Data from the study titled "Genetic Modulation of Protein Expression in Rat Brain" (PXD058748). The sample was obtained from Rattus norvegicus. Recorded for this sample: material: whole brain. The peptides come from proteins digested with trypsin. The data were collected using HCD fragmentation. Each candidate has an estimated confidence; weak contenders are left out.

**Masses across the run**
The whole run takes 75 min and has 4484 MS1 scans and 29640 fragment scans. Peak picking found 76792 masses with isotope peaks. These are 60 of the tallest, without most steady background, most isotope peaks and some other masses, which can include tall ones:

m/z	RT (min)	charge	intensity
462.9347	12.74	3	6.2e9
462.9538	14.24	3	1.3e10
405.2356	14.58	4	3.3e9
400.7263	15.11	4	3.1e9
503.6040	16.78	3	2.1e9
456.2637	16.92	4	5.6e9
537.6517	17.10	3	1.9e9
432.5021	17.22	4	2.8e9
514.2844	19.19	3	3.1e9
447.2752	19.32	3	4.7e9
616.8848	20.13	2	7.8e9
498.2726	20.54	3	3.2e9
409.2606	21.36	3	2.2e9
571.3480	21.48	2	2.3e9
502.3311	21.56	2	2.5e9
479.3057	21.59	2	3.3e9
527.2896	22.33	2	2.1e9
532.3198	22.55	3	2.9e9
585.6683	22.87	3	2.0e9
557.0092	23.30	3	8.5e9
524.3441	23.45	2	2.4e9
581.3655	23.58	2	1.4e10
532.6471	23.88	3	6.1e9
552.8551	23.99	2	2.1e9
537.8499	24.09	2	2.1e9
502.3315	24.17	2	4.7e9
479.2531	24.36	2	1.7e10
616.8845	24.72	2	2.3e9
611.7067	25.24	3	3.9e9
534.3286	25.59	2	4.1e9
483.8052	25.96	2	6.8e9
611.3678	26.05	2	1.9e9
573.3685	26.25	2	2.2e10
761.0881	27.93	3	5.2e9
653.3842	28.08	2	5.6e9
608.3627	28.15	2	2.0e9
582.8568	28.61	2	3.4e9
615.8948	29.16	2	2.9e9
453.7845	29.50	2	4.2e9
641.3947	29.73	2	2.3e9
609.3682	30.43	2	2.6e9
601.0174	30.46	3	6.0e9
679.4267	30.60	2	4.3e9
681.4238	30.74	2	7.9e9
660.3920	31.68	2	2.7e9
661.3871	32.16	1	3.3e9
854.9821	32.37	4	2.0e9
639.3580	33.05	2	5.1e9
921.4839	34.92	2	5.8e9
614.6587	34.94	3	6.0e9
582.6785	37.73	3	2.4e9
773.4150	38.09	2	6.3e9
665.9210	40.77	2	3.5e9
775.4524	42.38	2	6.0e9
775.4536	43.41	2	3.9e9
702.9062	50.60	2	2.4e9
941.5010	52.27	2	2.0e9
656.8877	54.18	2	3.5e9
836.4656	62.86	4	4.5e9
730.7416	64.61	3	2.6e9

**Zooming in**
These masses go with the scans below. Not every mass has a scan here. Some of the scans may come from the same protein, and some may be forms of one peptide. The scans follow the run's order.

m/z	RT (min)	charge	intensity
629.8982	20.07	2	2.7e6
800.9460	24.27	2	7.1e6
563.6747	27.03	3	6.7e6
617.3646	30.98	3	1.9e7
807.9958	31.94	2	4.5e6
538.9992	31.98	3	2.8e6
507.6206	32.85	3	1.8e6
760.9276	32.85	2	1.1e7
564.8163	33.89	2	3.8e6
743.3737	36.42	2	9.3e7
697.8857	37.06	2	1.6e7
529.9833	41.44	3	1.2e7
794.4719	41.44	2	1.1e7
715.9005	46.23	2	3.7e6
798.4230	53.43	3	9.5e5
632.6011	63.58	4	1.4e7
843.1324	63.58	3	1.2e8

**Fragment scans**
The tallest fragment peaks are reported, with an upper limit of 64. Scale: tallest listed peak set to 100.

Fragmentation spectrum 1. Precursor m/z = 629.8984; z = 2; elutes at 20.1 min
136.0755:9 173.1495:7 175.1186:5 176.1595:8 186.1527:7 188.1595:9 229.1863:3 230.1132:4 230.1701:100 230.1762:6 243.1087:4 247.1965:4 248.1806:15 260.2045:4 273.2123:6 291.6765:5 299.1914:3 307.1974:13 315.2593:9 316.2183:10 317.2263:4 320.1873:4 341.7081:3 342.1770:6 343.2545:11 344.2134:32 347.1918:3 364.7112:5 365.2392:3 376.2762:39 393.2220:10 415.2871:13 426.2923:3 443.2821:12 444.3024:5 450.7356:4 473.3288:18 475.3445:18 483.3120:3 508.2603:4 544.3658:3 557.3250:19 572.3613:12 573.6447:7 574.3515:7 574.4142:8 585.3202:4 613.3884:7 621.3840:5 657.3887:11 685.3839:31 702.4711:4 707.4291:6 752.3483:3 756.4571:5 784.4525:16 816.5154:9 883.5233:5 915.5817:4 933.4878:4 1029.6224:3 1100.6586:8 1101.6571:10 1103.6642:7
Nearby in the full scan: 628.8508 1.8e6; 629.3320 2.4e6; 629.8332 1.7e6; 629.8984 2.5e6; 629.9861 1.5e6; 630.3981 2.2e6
Sequence: [+229.1629]-NVNQVVK[+229.1629]
Estimated probability: 99%
Source protein: Trafficking kinesin protein 1 (Trak1, A0A8I6AI05)
Ions assigned:
136.0755 9 ?
173.1495 7 ?
175.1186 5 ?
176.1595 8 ?
186.1527 7 ?
188.1595 9 ?
229.1863 3 ?
230.1132 4 ?
230.1701 100 tag ion
230.1762 6 ?
243.1087 4 ?
247.1965 4 ?
248.1806 15 ?
260.2045 4 ?
273.2123 6 ?
291.6765 5 ?
299.1914 3 ?
307.1974 13 ?
315.2593 9 ?
316.2183 10 a1
317.2263 4 ?
320.1873 4 ?
341.7081 3 ?
342.1770 6 internal VNQ
343.2545 11 ?
344.2134 32 b1
347.1918 3 ?
364.7112 5 ?
365.2392 3 ?
376.2762 39 y1
393.2220 10 ?
415.2871 13 a2
426.2923 3 ?
443.2821 12 b2
444.3024 5 ?
450.7356 4 ?
473.3288 18 ?
475.3445 18 y2
483.3120 3 ?
508.2603 4 ?
544.3658 3 ?
557.3250 19 b3
572.3613 12 ?
573.6447 7 ?
574.3515 7 ?
574.4142 8 y3
585.3202 4 ?
613.3884 7 ?
621.3840 5 precursor-NH3++
657.3887 11 a4
685.3839 31 b4
702.4711 4 y4
707.4291 6 ?
752.3483 3 ?
756.4571 5 a5
784.4525 16 b5
816.5154 9 y5
883.5233 5 b6
915.5817 4 y6
933.4878 4 ?
1029.6224 3 ?
1100.6586 8 ?
1101.6571 10 ?
1103.6642 7 ?

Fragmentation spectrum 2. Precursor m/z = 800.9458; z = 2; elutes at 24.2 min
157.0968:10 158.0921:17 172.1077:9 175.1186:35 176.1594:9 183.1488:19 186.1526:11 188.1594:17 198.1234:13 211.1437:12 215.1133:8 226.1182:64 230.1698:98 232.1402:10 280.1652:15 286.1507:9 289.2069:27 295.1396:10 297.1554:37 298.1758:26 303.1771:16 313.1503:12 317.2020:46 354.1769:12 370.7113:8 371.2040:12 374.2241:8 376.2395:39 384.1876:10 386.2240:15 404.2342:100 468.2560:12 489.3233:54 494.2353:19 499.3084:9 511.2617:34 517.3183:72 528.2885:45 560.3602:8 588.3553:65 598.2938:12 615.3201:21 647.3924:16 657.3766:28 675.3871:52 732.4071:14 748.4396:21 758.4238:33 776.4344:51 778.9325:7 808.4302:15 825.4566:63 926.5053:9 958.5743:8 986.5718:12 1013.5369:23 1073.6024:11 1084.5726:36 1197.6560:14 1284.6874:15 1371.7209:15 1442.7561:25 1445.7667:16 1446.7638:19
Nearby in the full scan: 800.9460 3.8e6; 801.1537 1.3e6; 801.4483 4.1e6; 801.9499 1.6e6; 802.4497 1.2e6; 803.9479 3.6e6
Sequence: [+229.1629]-SSIASTPLSPQAGR
Estimated probability: 99%
Source protein: Enhancer trap locus 4 (Etl4, A0A8I6GEH8)
Ions assigned:
157.0968 10 ?
158.0921 17 y1-NH3
172.1077 9 ?
175.1186 35 y1
176.1594 9 ?
183.1488 19 internal PL-CO
186.1526 11 ?
188.1594 17 ?
198.1234 13 internal PQ-CO
211.1437 12 internal PL
215.1133 8 y2-NH3
226.1182 64 internal PQ
230.1698 98 tag ion
232.1402 10 y2
280.1652 15 internal PLS-H2O
286.1507 9 y3-NH3
289.2069 27 a1
295.1396 10 internal SPQ-H2O
297.1554 37 internal PQA
298.1758 26 internal PLS
303.1771 16 y3
313.1503 12 internal SPQ
317.2020 46 b1
354.1769 12 internal PQAG
370.7113 8 ?
371.2040 12 ?
374.2241 8 ?
376.2395 39 a2
384.1876 10 internal SPQA
386.2240 15 b2-H2O
404.2342 100 b2
468.2560 12 ?
489.3233 54 a3
494.2353 19 ?
499.3084 9 b3-H2O
511.2617 34 y5-NH3
517.3183 72 b3
528.2885 45 y5
560.3602 8 a4
588.3553 65 b4
598.2938 12 y6-NH3
615.3201 21 y6
647.3924 16 a5
657.3766 28 b5-H2O
675.3871 52 b5
732.4071 14 ?
748.4396 21 a6
758.4238 33 b6-H2O
776.4344 51 b6
778.9325 7 ?
808.4302 15 y8-NH3
825.4566 63 y8
926.5053 9 y9
958.5743 8 a8
986.5718 12 b8
1013.5369 23 y10
1073.6024 11 b9
1084.5726 36 y11
1197.6560 14 y12
1284.6874 15 y13
1371.7209 15 ?
1442.7561 25 ?
1445.7667 16 ?
1446.7638 19 ?

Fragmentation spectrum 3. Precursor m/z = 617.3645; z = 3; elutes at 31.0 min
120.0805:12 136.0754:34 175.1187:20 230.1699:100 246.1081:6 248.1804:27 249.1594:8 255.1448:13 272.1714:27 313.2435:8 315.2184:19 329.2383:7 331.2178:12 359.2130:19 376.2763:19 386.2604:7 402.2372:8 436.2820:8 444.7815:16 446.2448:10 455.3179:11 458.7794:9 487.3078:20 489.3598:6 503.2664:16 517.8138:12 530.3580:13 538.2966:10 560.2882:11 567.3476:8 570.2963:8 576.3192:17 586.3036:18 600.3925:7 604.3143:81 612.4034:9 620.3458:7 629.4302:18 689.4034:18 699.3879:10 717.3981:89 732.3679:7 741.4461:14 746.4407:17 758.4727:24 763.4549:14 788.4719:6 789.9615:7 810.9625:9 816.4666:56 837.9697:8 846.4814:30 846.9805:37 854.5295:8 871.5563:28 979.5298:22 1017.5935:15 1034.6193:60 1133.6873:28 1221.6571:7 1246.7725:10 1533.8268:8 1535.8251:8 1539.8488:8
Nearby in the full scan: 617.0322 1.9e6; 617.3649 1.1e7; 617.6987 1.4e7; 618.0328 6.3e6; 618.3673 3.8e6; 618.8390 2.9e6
Sequence: [+229.1629]-ESGTLVYIEK[+229.1629]PR
Estimated probability: 99%
Source protein: Enhancer trap locus 4 (Etl4, A0A8I6GEH8)
Ions assigned:
120.0805 12 ?
136.0754 34 Imm-Y
175.1187 20 y1
230.1699 100 tag ion
246.1081 6 internal SGT
248.1804 27 ?
249.1594 8 ?
255.1448 13 y2-NH3
272.1714 27 y2
313.2435 8 ?
315.2184 19 y3++
329.2383 7 ?
331.2178 12 a1
359.2130 19 b1
376.2763 19 ?
386.2604 7 ?
402.2372 8 ?
436.2820 8 y5++
444.7815 16 ?
446.2448 10 b2
455.3179 11 internal K[+229.1629]P
458.7794 9 ?
487.3078 20 internal EK[+229.1629]
489.3598 6 ?
503.2664 16 b3
517.8138 12 y6++
530.3580 13 ?
538.2966 10 ?
560.2882 11 ?
567.3476 8 y7++
570.2963 8 ?
576.3192 17 a4
586.3036 18 b4-H2O
600.3925 7 internal IEK[+229.1629]
604.3143 81 b4
612.4034 9 y3-NH3
620.3458 7 ?
629.4302 18 y3
689.4034 18 a5
699.3879 10 b5-H2O
717.3981 89 b5
732.3679 7 ?
741.4461 14 y4-NH3
746.4407 17 y11++
758.4727 24 y4
763.4549 14 internal YIEK[+229.1629]
788.4719 6 a6
789.9615 7 b10++
810.9625 9 ?
816.4666 56 b6
837.9697 8 ?
846.4814 30 ?
846.9805 37 ?
854.5295 8 y5-NH3
871.5563 28 y5
979.5298 22 b7
1017.5935 15 y6-NH3
1034.6193 60 y6
1133.6873 28 y7
1221.6571 7 b9
1246.7725 10 y8
1533.8268 8 ?
1535.8251 8 ?
1539.8488 8 ?

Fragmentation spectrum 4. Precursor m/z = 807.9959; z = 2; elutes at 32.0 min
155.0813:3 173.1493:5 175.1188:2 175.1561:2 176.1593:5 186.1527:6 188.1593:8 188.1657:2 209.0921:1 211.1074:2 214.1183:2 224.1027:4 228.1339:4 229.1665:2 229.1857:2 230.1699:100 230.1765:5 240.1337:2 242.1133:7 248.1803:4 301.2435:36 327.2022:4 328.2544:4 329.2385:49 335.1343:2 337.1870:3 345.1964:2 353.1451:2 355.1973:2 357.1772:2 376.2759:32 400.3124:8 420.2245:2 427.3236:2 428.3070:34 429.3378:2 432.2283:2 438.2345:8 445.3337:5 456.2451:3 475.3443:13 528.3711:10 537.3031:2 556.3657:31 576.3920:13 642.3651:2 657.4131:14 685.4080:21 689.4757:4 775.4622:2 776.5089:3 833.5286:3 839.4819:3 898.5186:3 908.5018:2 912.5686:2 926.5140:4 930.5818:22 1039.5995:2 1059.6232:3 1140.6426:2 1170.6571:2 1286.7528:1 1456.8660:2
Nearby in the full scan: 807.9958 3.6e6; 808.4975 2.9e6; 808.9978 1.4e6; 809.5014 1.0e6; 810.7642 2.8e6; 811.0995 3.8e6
Sequence: [+229.1629]-VVQEPGSLTVK[+229.1629]
Estimated probability: 99%
Source protein: FAST kinase domain-containing protein 2, mitochondrial (Fastkd2, Q5M7V7)
Ions assigned:
155.0813 3 internal PG
173.1493 5 ?
175.1188 2 ?
175.1561 2 ?
176.1593 5 ?
186.1527 6 ?
188.1593 8 ?
188.1657 2 ?
209.0921 1 ?
211.1074 2 ?
214.1183 2 ?
224.1027 4 internal PGS-H2O
228.1339 4 internal VQ
229.1665 2 ?
229.1857 2 ?
230.1699 100 tag ion
230.1765 5 ?
240.1337 2 ?
242.1133 7 internal PGS
248.1803 4 ?
301.2435 36 a1
327.2022 4 ?
328.2544 4 ?
329.2385 49 b1
335.1343 2 ?
337.1870 3 ?
345.1964 2 ?
353.1451 2 ?
355.1973 2 internal PGSL
357.1772 2 internal VQE
376.2759 32 y1
400.3124 8 a2
420.2245 2 ?
427.3236 2 ?
428.3070 34 b2
429.3378 2 ?
432.2283 2 ?
438.2345 8 ?
445.3337 5 ?
456.2451 3 internal PGSLT
475.3443 13 y2
528.3711 10 a3
537.3031 2 ?
556.3657 31 b3
576.3920 13 y3
642.3651 2 ?
657.4131 14 a4
685.4080 21 b4
689.4757 4 y4
775.4622 2 ?
776.5089 3 y5
833.5286 3 y6
839.4819 3 b6
898.5186 3 a7
908.5018 2 b7-H2O
912.5686 2 y7-H2O
926.5140 4 b7
930.5818 22 y7
1039.5995 2 b8
1059.6232 3 y8
1140.6426 2 b9
1170.6571 2 y9-NH3
1286.7528 1 y10
1456.8660 2 ?

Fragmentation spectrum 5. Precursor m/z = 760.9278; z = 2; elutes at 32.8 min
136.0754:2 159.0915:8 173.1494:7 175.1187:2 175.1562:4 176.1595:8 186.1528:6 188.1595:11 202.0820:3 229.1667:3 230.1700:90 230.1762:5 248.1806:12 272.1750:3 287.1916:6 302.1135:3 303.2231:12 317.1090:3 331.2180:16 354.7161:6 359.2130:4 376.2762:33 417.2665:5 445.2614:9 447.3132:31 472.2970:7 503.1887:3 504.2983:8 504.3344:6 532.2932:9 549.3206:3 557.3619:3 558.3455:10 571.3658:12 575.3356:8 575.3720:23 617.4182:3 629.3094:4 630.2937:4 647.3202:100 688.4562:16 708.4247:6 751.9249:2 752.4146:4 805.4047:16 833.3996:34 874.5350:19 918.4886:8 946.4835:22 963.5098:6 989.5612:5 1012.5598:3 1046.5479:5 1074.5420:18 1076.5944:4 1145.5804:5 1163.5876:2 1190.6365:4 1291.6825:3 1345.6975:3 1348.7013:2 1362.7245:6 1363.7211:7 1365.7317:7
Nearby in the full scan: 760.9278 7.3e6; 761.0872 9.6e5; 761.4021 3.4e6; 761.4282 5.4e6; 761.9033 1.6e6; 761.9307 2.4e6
Sequence: [+229.1629]-TNSDWLQAK[+229.1629]
Estimated probability: 99%
Source protein: NAD-capped RNA hydrolase NUDT12 (Nudt12, A6JR91)
Ions assigned:
136.0754 2 ?
159.0915 8 Imm-W
173.1494 7 ?
175.1187 2 ?
175.1562 4 ?
176.1595 8 ?
186.1528 6 ?
188.1595 11 ?
202.0820 3 internal NS
229.1667 3 ?
230.1700 90 tag ion
230.1762 5 ?
248.1806 12 ?
272.1750 3 ?
287.1916 6 ?
302.1135 3 internal DW
303.2231 12 a1
317.1090 3 internal NSD
331.2180 16 b1
354.7161 6 ?
359.2130 4 ?
376.2762 33 y1
417.2665 5 a2
445.2614 9 b2
447.3132 31 y2
472.2970 7 ?
503.1887 3 internal NSDW
504.2983 8 a3
504.3344 6 ?
532.2932 9 b3
549.3206 3 ?
557.3619 3 y3-H2O
558.3455 10 y3-NH3
571.3658 12 ?
575.3356 8 ?
575.3720 23 y3
617.4182 3 ?
629.3094 4 b4-H2O
630.2937 4 b4-NH3
647.3202 100 b4
688.4562 16 y4
708.4247 6 ?
751.9249 2 precursor-H2O++
752.4146 4 precursor-NH3++
805.4047 16 a5
833.3996 34 b5
874.5350 19 y5
918.4886 8 a6
946.4835 22 b6
963.5098 6 ?
989.5612 5 y6
1012.5598 3 ?
1046.5479 5 a7
1074.5420 18 b7
1076.5944 4 y7
1145.5804 5 b8
1163.5876 2 ?
1190.6365 4 y8
1291.6825 3 ?
1345.6975 3 ?
1348.7013 2 ?
1362.7245 6 ?
1363.7211 7 ?
1365.7317 7 ?

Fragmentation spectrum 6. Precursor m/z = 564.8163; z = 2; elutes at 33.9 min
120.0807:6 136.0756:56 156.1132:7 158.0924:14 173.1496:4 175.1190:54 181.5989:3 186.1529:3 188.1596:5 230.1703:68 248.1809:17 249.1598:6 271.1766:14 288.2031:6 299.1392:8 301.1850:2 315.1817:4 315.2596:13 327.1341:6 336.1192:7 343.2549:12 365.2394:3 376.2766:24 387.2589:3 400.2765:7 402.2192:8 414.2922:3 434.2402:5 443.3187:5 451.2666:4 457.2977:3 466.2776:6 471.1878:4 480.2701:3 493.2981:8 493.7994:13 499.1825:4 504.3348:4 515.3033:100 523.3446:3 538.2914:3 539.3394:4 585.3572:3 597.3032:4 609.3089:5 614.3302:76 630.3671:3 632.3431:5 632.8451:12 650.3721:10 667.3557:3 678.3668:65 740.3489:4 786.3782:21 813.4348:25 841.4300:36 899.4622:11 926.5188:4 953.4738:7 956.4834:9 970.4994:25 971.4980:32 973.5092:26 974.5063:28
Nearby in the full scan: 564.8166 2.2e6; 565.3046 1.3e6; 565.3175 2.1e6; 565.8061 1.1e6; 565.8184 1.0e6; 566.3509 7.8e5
Sequence: [+229.1629]-IGDYYLR
Estimated probability: 99%
Source protein: DnaJ heat shock protein family (Hsp40) member C13 (Dnajc13, A0A8I6AFJ7)
Ions assigned:
120.0807 6 ?
136.0756 56 Imm-Y
156.1132 7 ?
158.0924 14 y1-NH3
173.1496 4 ?
175.1190 54 y1
181.5989 3 ?
186.1529 3 ?
188.1596 5 ?
230.1703 68 tag ion
248.1809 17 ?
249.1598 6 ?
271.1766 14 y2-NH3
288.2031 6 y2
299.1392 8 internal YY-CO
301.1850 2 ?
315.1817 4 ?
315.2596 13 a1
327.1341 6 internal YY
336.1192 7 internal GDY
343.2549 12 b1
365.2394 3 ?
376.2766 24 ?
387.2589 3 ?
400.2765 7 b2
402.2192 8 ?
414.2922 3 ?
434.2402 5 y3-NH3
443.3187 5 ?
451.2666 4 y3
457.2977 3 ?
466.2776 6 ?
471.1878 4 ?
480.2701 3 ?
493.2981 8 ?
493.7994 13 ?
499.1825 4 internal GDYY
504.3348 4 ?
515.3033 100 b3
523.3446 3 ?
538.2914 3 ?
539.3394 4 ?
585.3572 3 ?
597.3032 4 y4-NH3
609.3089 5 ?
614.3302 76 y4
630.3671 3 ?
632.3431 5 ?
632.8451 12 ?
650.3721 10 a4
667.3557 3 ?
678.3668 65 b4
740.3489 4 ?
786.3782 21 y6
813.4348 25 a5
841.4300 36 b5
899.4622 11 ?
926.5188 4 ?
953.4738 7 ?
956.4834 9 ?
970.4994 25 ?
971.4980 32 ?
973.5092 26 ?
974.5063 28 ?

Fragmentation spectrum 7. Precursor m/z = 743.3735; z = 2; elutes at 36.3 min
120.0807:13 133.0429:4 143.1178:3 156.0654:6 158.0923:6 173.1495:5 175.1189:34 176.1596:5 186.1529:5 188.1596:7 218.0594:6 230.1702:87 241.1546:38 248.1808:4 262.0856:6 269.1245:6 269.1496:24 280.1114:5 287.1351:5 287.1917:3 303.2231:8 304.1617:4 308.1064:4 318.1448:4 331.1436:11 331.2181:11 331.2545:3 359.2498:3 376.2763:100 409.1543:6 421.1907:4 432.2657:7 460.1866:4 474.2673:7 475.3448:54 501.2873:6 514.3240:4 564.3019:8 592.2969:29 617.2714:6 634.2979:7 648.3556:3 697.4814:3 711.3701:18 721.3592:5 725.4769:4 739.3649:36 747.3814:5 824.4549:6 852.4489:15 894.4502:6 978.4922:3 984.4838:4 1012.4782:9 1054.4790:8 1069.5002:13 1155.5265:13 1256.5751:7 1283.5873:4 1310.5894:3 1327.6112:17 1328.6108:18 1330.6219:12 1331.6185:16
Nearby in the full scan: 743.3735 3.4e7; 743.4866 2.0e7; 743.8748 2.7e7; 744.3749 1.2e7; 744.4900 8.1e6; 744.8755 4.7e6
Sequence: [+229.1629]-TTC[+57.0215]FIC[+57.0215]GLER
Estimated probability: 99%
Source protein: Inositol 1,4,5-trisphosphate-gated calcium channel ITPR1 (Itpr1, P29994) (or a close relative)
Ions assigned:
120.0807 13 Imm-F
133.0429 4 Imm-C(cam)
143.1178 3 ?
156.0654 6 ?
158.0923 6 y1-NH3
173.1495 5 ?
175.1189 34 y1
176.1596 5 ?
186.1529 5 ?
188.1596 7 ?
218.0594 6 ?
230.1702 87 tag ion
241.1546 38 ?
248.1808 4 ?
262.0856 6 ?
269.1245 6 ?
269.1496 24 ?
280.1114 5 ?
287.1351 5 y2-NH3
287.1917 3 ?
303.2231 8 a1
304.1617 4 y2
308.1064 4 ?
318.1448 4 ?
331.1436 11 internal IC[+57.0215]G
331.2181 11 b1
331.2545 3 ?
359.2498 3 ?
376.2763 100 ?
409.1543 6 internal TC[+57.0215]F
421.1907 4 internal C[+57.0215]FI
432.2657 7 b2
460.1866 4 internal C[+57.0215]GLE
474.2673 7 y4
475.3448 54 ?
501.2873 6 ?
514.3240 4 ?
564.3019 8 a3
592.2969 29 b3
617.2714 6 y5-NH3
634.2979 7 y5
648.3556 3 ?
697.4814 3 ?
711.3701 18 a4
721.3592 5 b4-H2O
725.4769 4 ?
739.3649 36 b4
747.3814 5 y6
824.4549 6 a5
852.4489 15 b5
894.4502 6 y7
978.4922 3 ?
984.4838 4 a6
1012.4782 9 b6
1054.4790 8 y8
1069.5002 13 b7
1155.5265 13 y9
1256.5751 7 ?
1283.5873 4 ?
1310.5894 3 ?
1327.6112 17 ?
1328.6108 18 ?
1330.6219 12 ?
1331.6185 16 ?

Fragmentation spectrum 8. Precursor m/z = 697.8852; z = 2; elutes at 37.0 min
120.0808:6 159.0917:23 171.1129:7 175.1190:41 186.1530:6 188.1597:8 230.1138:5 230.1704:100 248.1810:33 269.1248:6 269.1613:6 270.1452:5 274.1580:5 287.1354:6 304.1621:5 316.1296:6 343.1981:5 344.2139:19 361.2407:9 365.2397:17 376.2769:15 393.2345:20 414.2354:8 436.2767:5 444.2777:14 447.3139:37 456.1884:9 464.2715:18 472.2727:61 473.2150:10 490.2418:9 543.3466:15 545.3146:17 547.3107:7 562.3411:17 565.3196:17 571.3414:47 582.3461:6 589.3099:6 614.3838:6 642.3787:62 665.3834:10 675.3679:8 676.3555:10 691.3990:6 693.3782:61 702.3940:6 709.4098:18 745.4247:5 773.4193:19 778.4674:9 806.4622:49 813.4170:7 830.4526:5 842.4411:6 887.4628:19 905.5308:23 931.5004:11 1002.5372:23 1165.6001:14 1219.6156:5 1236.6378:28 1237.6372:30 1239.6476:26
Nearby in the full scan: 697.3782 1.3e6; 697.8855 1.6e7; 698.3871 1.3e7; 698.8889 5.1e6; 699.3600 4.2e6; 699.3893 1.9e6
Sequence: [+229.1629]-YATQLVWER
Estimated probability: 99%
Source protein: Serine racemase (Srr, Q76EQ0)
Ions assigned:
120.0808 6 ?
159.0917 23 Imm-W
171.1129 7 ?
175.1190 41 y1
186.1530 6 ?
188.1597 8 ?
230.1138 5 ?
230.1704 100 tag ion
248.1810 33 ?
269.1248 6 ?
269.1613 6 ?
270.1452 5 ?
274.1580 5 ?
287.1354 6 y2-NH3
304.1621 5 y2
316.1296 6 ?
343.1981 5 internal TQL
344.2139 19 ?
361.2407 9 ?
365.2397 17 a1
376.2769 15 ?
393.2345 20 b1
414.2354 8 internal ATQL
436.2767 5 a2
444.2777 14 ?
447.3139 37 ?
456.1884 9 ?
464.2715 18 b2
472.2727 61 ?
473.2150 10 y3-NH3
490.2418 9 y3
543.3466 15 ?
545.3146 17 ?
547.3107 7 b3-H2O
562.3411 17 ?
565.3196 17 b3
571.3414 47 ?
582.3461 6 ?
589.3099 6 y4
614.3838 6 ?
642.3787 62 ?
665.3834 10 a4
675.3679 8 b4-H2O
676.3555 10 b4-NH3
691.3990 6 ?
693.3782 61 b4
702.3940 6 y5
709.4098 18 ?
745.4247 5 ?
773.4193 19 ?
778.4674 9 a5
806.4622 49 b5
813.4170 7 ?
830.4526 5 y6
842.4411 6 ?
887.4628 19 ?
905.5308 23 b6
931.5004 11 y7
1002.5372 23 y8
1165.6001 14 ?
1219.6156 5 ?
1236.6378 28 ?
1237.6372 30 ?
1239.6476 26 ?

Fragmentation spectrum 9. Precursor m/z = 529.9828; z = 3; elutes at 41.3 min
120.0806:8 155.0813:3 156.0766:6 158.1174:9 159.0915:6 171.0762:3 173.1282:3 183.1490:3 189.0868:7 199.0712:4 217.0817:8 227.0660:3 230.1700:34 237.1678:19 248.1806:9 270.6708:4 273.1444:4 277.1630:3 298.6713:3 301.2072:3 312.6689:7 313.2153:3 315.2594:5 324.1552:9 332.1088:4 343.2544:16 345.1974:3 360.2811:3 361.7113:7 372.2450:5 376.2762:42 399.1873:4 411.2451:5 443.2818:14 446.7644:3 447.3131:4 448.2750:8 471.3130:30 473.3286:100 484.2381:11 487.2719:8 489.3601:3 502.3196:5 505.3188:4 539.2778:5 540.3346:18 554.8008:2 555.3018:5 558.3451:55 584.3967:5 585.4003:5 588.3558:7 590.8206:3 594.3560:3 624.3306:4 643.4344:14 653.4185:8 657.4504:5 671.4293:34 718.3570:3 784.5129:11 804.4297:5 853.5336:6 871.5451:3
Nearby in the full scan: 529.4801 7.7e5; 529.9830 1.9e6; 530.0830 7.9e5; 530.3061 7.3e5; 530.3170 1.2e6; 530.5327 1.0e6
Sequence: [+229.1629]-IQSILSEDPK[+229.1629]
Estimated probability: 99%
Source protein: Serum paraoxonase/arylesterase 1 (Pon1, P55159)
Ions assigned:
120.0806 8 ?
155.0813 3 ?
156.0766 6 ?
158.1174 9 ?
159.0915 6 ?
171.0762 3 ?
173.1282 3 ?
183.1490 3 ?
189.0868 7 internal SE-CO
199.0712 4 internal SE-H2O
217.0817 8 internal SE
227.0660 3 ?
230.1700 34 tag ion
237.1678 19 y2++
248.1806 9 ?
270.6708 4 ?
273.1444 4 ?
277.1630 3 ?
298.6713 3 ?
301.2072 3 ?
312.6689 7 ?
313.2153 3 ?
315.2594 5 a1
324.1552 9 ?
332.1088 4 internal SED
343.2544 16 b1
345.1974 3 ?
360.2811 3 ?
361.7113 7 ?
372.2450 5 ?
376.2762 42 y1
399.1873 4 ?
411.2451 5 ?
443.2818 14 ?
446.7644 3 ?
447.3131 4 ?
448.2750 8 ?
471.3130 30 b2
473.3286 100 y2
484.2381 11 ?
487.2719 8 ?
489.3601 3 ?
502.3196 5 ?
505.3188 4 ?
539.2778 5 ?
540.3346 18 b3-H2O
554.8008 2 ?
555.3018 5 ?
558.3451 55 b3
584.3967 5 ?
585.4003 5 ?
588.3558 7 y3
590.8206 3 ?
594.3560 3 ?
624.3306 4 ?
643.4344 14 a4
653.4185 8 b4-H2O
657.4504 5 ?
671.4293 34 b4
718.3570 3 ?
784.5129 11 b5
804.4297 5 y5
853.5336 6 b6-H2O
871.5451 3 b6

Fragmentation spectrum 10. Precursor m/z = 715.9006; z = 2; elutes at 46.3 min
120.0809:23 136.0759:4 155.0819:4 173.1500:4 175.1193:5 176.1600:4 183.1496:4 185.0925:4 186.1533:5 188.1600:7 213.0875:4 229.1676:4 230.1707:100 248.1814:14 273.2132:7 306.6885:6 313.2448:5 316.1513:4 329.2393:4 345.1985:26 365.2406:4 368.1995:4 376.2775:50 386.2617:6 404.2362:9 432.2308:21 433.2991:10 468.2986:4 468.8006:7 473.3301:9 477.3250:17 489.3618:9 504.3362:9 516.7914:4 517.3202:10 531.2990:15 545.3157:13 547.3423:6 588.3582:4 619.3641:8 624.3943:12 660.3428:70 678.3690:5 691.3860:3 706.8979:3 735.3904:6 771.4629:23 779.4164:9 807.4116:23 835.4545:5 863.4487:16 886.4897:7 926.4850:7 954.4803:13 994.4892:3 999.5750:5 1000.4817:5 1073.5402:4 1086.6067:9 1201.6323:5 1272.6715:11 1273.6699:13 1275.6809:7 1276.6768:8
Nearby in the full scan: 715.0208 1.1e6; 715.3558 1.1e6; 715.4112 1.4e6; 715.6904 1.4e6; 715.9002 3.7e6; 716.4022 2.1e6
Sequence: [+229.1629]-DSLDFFTK[+229.1629]
Estimated probability: 99%
Source protein: Guanine nucleotide-binding protein-like 3 (Gnl3, Q811S9)
Ions assigned:
120.0809 23 Imm-F
136.0759 4 ?
155.0819 4 ?
173.1500 4 ?
175.1193 5 ?
176.1600 4 ?
183.1496 4 ?
185.0925 4 ?
186.1533 5 ?
188.1600 7 ?
213.0875 4 ?
229.1676 4 ?
230.1707 100 tag ion
248.1814 14 ?
273.2132 7 ?
306.6885 6 ?
313.2448 5 ?
316.1513 4 internal SLD
329.2393 4 ?
345.1985 26 b1
365.2406 4 ?
368.1995 4 ?
376.2775 50 y1
386.2617 6 ?
404.2362 9 a2
432.2308 21 b2
433.2991 10 ?
468.2986 4 ?
468.8006 7 ?
473.3301 9 ?
477.3250 17 y2
489.3618 9 ?
504.3362 9 ?
516.7914 4 ?
517.3202 10 a3
531.2990 15 ?
545.3157 13 b3
547.3423 6 ?
588.3582 4 ?
619.3641 8 ?
624.3943 12 y3
660.3428 70 b4
678.3690 5 ?
691.3860 3 ?
706.8979 3 precursor-H2O++
735.3904 6 ?
771.4629 23 y4
779.4164 9 a5
807.4116 23 b5
835.4545 5 ?
863.4487 16 ?
886.4897 7 y5
926.4850 7 a6
954.4803 13 b6
994.4892 3 ?
999.5750 5 y6
1000.4817 5 ?
1073.5402 4 ?
1086.6067 9 y7
1201.6323 5 ?
1272.6715 11 ?
1273.6699 13 ?
1275.6809 7 ?
1276.6768 8 ?

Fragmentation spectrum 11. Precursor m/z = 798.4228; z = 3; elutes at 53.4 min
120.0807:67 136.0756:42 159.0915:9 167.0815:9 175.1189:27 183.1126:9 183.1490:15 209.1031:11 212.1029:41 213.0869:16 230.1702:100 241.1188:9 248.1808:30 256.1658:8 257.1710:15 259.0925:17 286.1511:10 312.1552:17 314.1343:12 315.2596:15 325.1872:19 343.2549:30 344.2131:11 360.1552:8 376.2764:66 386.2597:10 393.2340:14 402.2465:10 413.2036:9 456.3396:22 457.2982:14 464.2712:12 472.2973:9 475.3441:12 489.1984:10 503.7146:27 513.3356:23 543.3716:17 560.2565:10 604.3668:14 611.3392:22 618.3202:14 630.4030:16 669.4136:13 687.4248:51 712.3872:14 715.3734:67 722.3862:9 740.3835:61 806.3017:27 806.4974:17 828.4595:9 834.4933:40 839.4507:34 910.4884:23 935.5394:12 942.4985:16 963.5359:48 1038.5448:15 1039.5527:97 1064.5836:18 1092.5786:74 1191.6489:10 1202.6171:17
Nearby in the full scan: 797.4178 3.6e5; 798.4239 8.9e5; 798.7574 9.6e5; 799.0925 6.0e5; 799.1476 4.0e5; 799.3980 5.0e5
Sequence: [+229.1629]-LLSSGFEEVYPNLPSEVQR
Estimated probability: 99%
Source protein: Ran-binding protein 6 (Ranbp6, D4A634)
Ions assigned:
120.0807 67 Imm-F
136.0756 42 Imm-Y
159.0915 9 ?
167.0815 9 ?
175.1189 27 y1
183.1126 9 ?
183.1490 15 ?
209.1031 11 ?
212.1029 41 internal PN
213.0869 16 ?
230.1702 100 tag ion
241.1188 9 ?
248.1808 30 ?
256.1658 8 ?
257.1710 15 ?
259.0925 17 internal EE
286.1511 10 y2-NH3
312.1552 17 ?
314.1343 12 internal PSE
315.2596 15 a1
325.1872 19 internal PNL
343.2549 30 b1
344.2131 11 ?
360.1552 8 ?
376.2764 66 ?
386.2597 10 ?
393.2340 14 ?
402.2465 10 y3
413.2036 9 internal PSEV
456.3396 22 b2
457.2982 14 ?
464.2712 12 ?
472.2973 9 ?
475.3441 12 ?
489.1984 10 ?
503.7146 27 ?
513.3356 23 ?
543.3716 17 b3
560.2565 10 ?
604.3668 14 ?
611.3392 22 ?
618.3202 14 y5
630.4030 16 b4
669.4136 13 b5-H2O
687.4248 51 b5
712.3872 14 ?
715.3734 67 y6
722.3862 9 ?
740.3835 61 ?
806.3017 27 ?
806.4974 17 a6
828.4595 9 y7
834.4933 40 b6
839.4507 34 ?
910.4884 23 ?
935.5394 12 a7
942.4985 16 y8
963.5359 48 b7
1038.5448 15 ?
1039.5527 97 y9
1064.5836 18 a8
1092.5786 74 b8
1191.6489 10 b9
1202.6171 17 y10

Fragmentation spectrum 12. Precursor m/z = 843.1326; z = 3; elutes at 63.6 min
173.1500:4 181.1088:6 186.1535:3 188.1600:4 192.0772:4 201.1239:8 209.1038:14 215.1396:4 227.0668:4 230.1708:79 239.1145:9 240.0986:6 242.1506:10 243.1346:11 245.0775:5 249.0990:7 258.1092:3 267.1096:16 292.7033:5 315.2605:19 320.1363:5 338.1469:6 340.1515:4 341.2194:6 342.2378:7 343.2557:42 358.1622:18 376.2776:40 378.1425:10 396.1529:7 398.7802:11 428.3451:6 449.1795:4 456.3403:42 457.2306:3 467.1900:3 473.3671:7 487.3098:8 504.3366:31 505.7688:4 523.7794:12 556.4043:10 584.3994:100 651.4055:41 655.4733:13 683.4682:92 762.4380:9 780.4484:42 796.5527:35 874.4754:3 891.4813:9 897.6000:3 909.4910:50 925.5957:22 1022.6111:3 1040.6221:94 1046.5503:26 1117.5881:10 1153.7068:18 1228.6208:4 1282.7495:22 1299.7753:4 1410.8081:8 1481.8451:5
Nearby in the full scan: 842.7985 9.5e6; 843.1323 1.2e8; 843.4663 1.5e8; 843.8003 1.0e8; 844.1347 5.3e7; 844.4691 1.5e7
Sequence: [+229.1629]-LLQVLEDLEQAHEEFQK[+229.1629]
Estimated probability: 99%
Source protein: RAS protein activator like 1 (Rasal1, D3ZHY9)
Ions assigned:
173.1500 4 ?
181.1088 6 internal AH-CO
186.1535 3 ?
188.1600 4 ?
192.0772 4 ?
201.1239 8 ?
209.1038 14 internal AH
215.1396 4 internal LE-CO
227.0668 4 internal ED-H2O
230.1708 79 tag ion
239.1145 9 internal HE-CO
240.0986 6 internal EQ-H2O
242.1506 10 internal LQ
243.1346 11 internal LE
245.0775 5 internal ED
249.0990 7 internal HE-H2O
258.1092 3 internal EQ
267.1096 16 internal HE
292.7033 5 ?
315.2605 19 a1
320.1363 5 internal AHE-H2O
338.1469 6 internal AHE
340.1515 4 internal LED-H2O
341.2194 6 internal LQV
342.2378 7 ?
343.2557 42 b1
358.1622 18 internal LED
376.2776 40 y1
378.1425 10 internal HEE-H2O
396.1529 7 internal HEE
398.7802 11 ?
428.3451 6 a2
449.1795 4 ?
456.3403 42 b2
457.2306 3 internal VLED
467.1900 3 internal AHEE
473.3671 7 ?
487.3098 8 y2-NH3
504.3366 31 y2
505.7688 4 ?
523.7794 12 y6++
556.4043 10 a3
584.3994 100 b3
651.4055 41 y3
655.4733 13 a4
683.4682 92 b4
762.4380 9 y4-H2O
780.4484 42 y4
796.5527 35 b5
874.4754 3 b13++
891.4813 9 y5-H2O
897.6000 3 a6
909.4910 50 y5
925.5957 22 b6
1022.6111 3 b7-H2O
1040.6221 94 b7
1046.5503 26 y6
1117.5881 10 y7
1153.7068 18 b8
1228.6208 4 y8-NH3
1282.7495 22 b9
1299.7753 4 ?
1410.8081 8 b10
1481.8451 5 b11

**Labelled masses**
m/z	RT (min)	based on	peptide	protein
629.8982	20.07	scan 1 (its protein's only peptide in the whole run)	[+229.1629]-NVNQVVK[+229.1629]	Trak1 (rests on one peptide)
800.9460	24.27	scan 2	[+229.1629]-SSIASTPLSPQAGR	Etl4
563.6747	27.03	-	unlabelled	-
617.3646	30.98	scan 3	[+229.1629]-ESGTLVYIEK[+229.1629]PR	Etl4
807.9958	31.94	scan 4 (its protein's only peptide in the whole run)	[+229.1629]-VVQEPGSLTVK[+229.1629]	Fastkd2 (rests on one peptide)
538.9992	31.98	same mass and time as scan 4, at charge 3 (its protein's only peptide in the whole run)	[+229.1629]-VVQEPGSLTVK[+229.1629]	Fastkd2 (rests on one peptide)
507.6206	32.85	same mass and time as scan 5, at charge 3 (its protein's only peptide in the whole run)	[+229.1629]-TNSDWLQAK[+229.1629]	Nudt12 (rests on one peptide)
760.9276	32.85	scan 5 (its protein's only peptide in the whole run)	[+229.1629]-TNSDWLQAK[+229.1629]	Nudt12 (rests on one peptide)
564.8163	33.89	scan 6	[+229.1629]-IGDYYLR	Dnajc13
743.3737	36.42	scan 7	[+229.1629]-TTC[+57.0215]FIC[+57.0215]GLER	Itpr1 (or a close relative)
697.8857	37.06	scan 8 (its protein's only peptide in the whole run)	[+229.1629]-YATQLVWER	Srr (rests on one peptide)
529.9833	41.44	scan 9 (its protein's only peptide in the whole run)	[+229.1629]-IQSILSEDPK[+229.1629]	Pon1 (rests on one peptide)
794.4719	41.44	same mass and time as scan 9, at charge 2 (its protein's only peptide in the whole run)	[+229.1629]-IQSILSEDPK[+229.1629]	Pon1 (rests on one peptide)
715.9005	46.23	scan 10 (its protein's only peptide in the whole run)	[+229.1629]-DSLDFFTK[+229.1629]	Gnl3 (rests on one peptide)
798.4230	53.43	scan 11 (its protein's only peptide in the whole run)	[+229.1629]-LLSSGFEEVYPNLPSEVQR	Ranbp6 (rests on one peptide)
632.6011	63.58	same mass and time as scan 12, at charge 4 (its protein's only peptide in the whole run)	[+229.1629]-LLQVLEDLEQAHEEFQK[+229.1629]	Rasal1 (rests on one peptide)
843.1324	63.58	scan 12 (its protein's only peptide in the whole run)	[+229.1629]-LLQVLEDLEQAHEEFQK[+229.1629]	Rasal1 (rests on one peptide)

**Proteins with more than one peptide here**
- Scans 2 and 3: 2 peptides of Enhancer trap locus 4 (Etl4, A0A8I6GEH8). These scans cover residues 566-577 and 1882-1895 of its 1992 residues.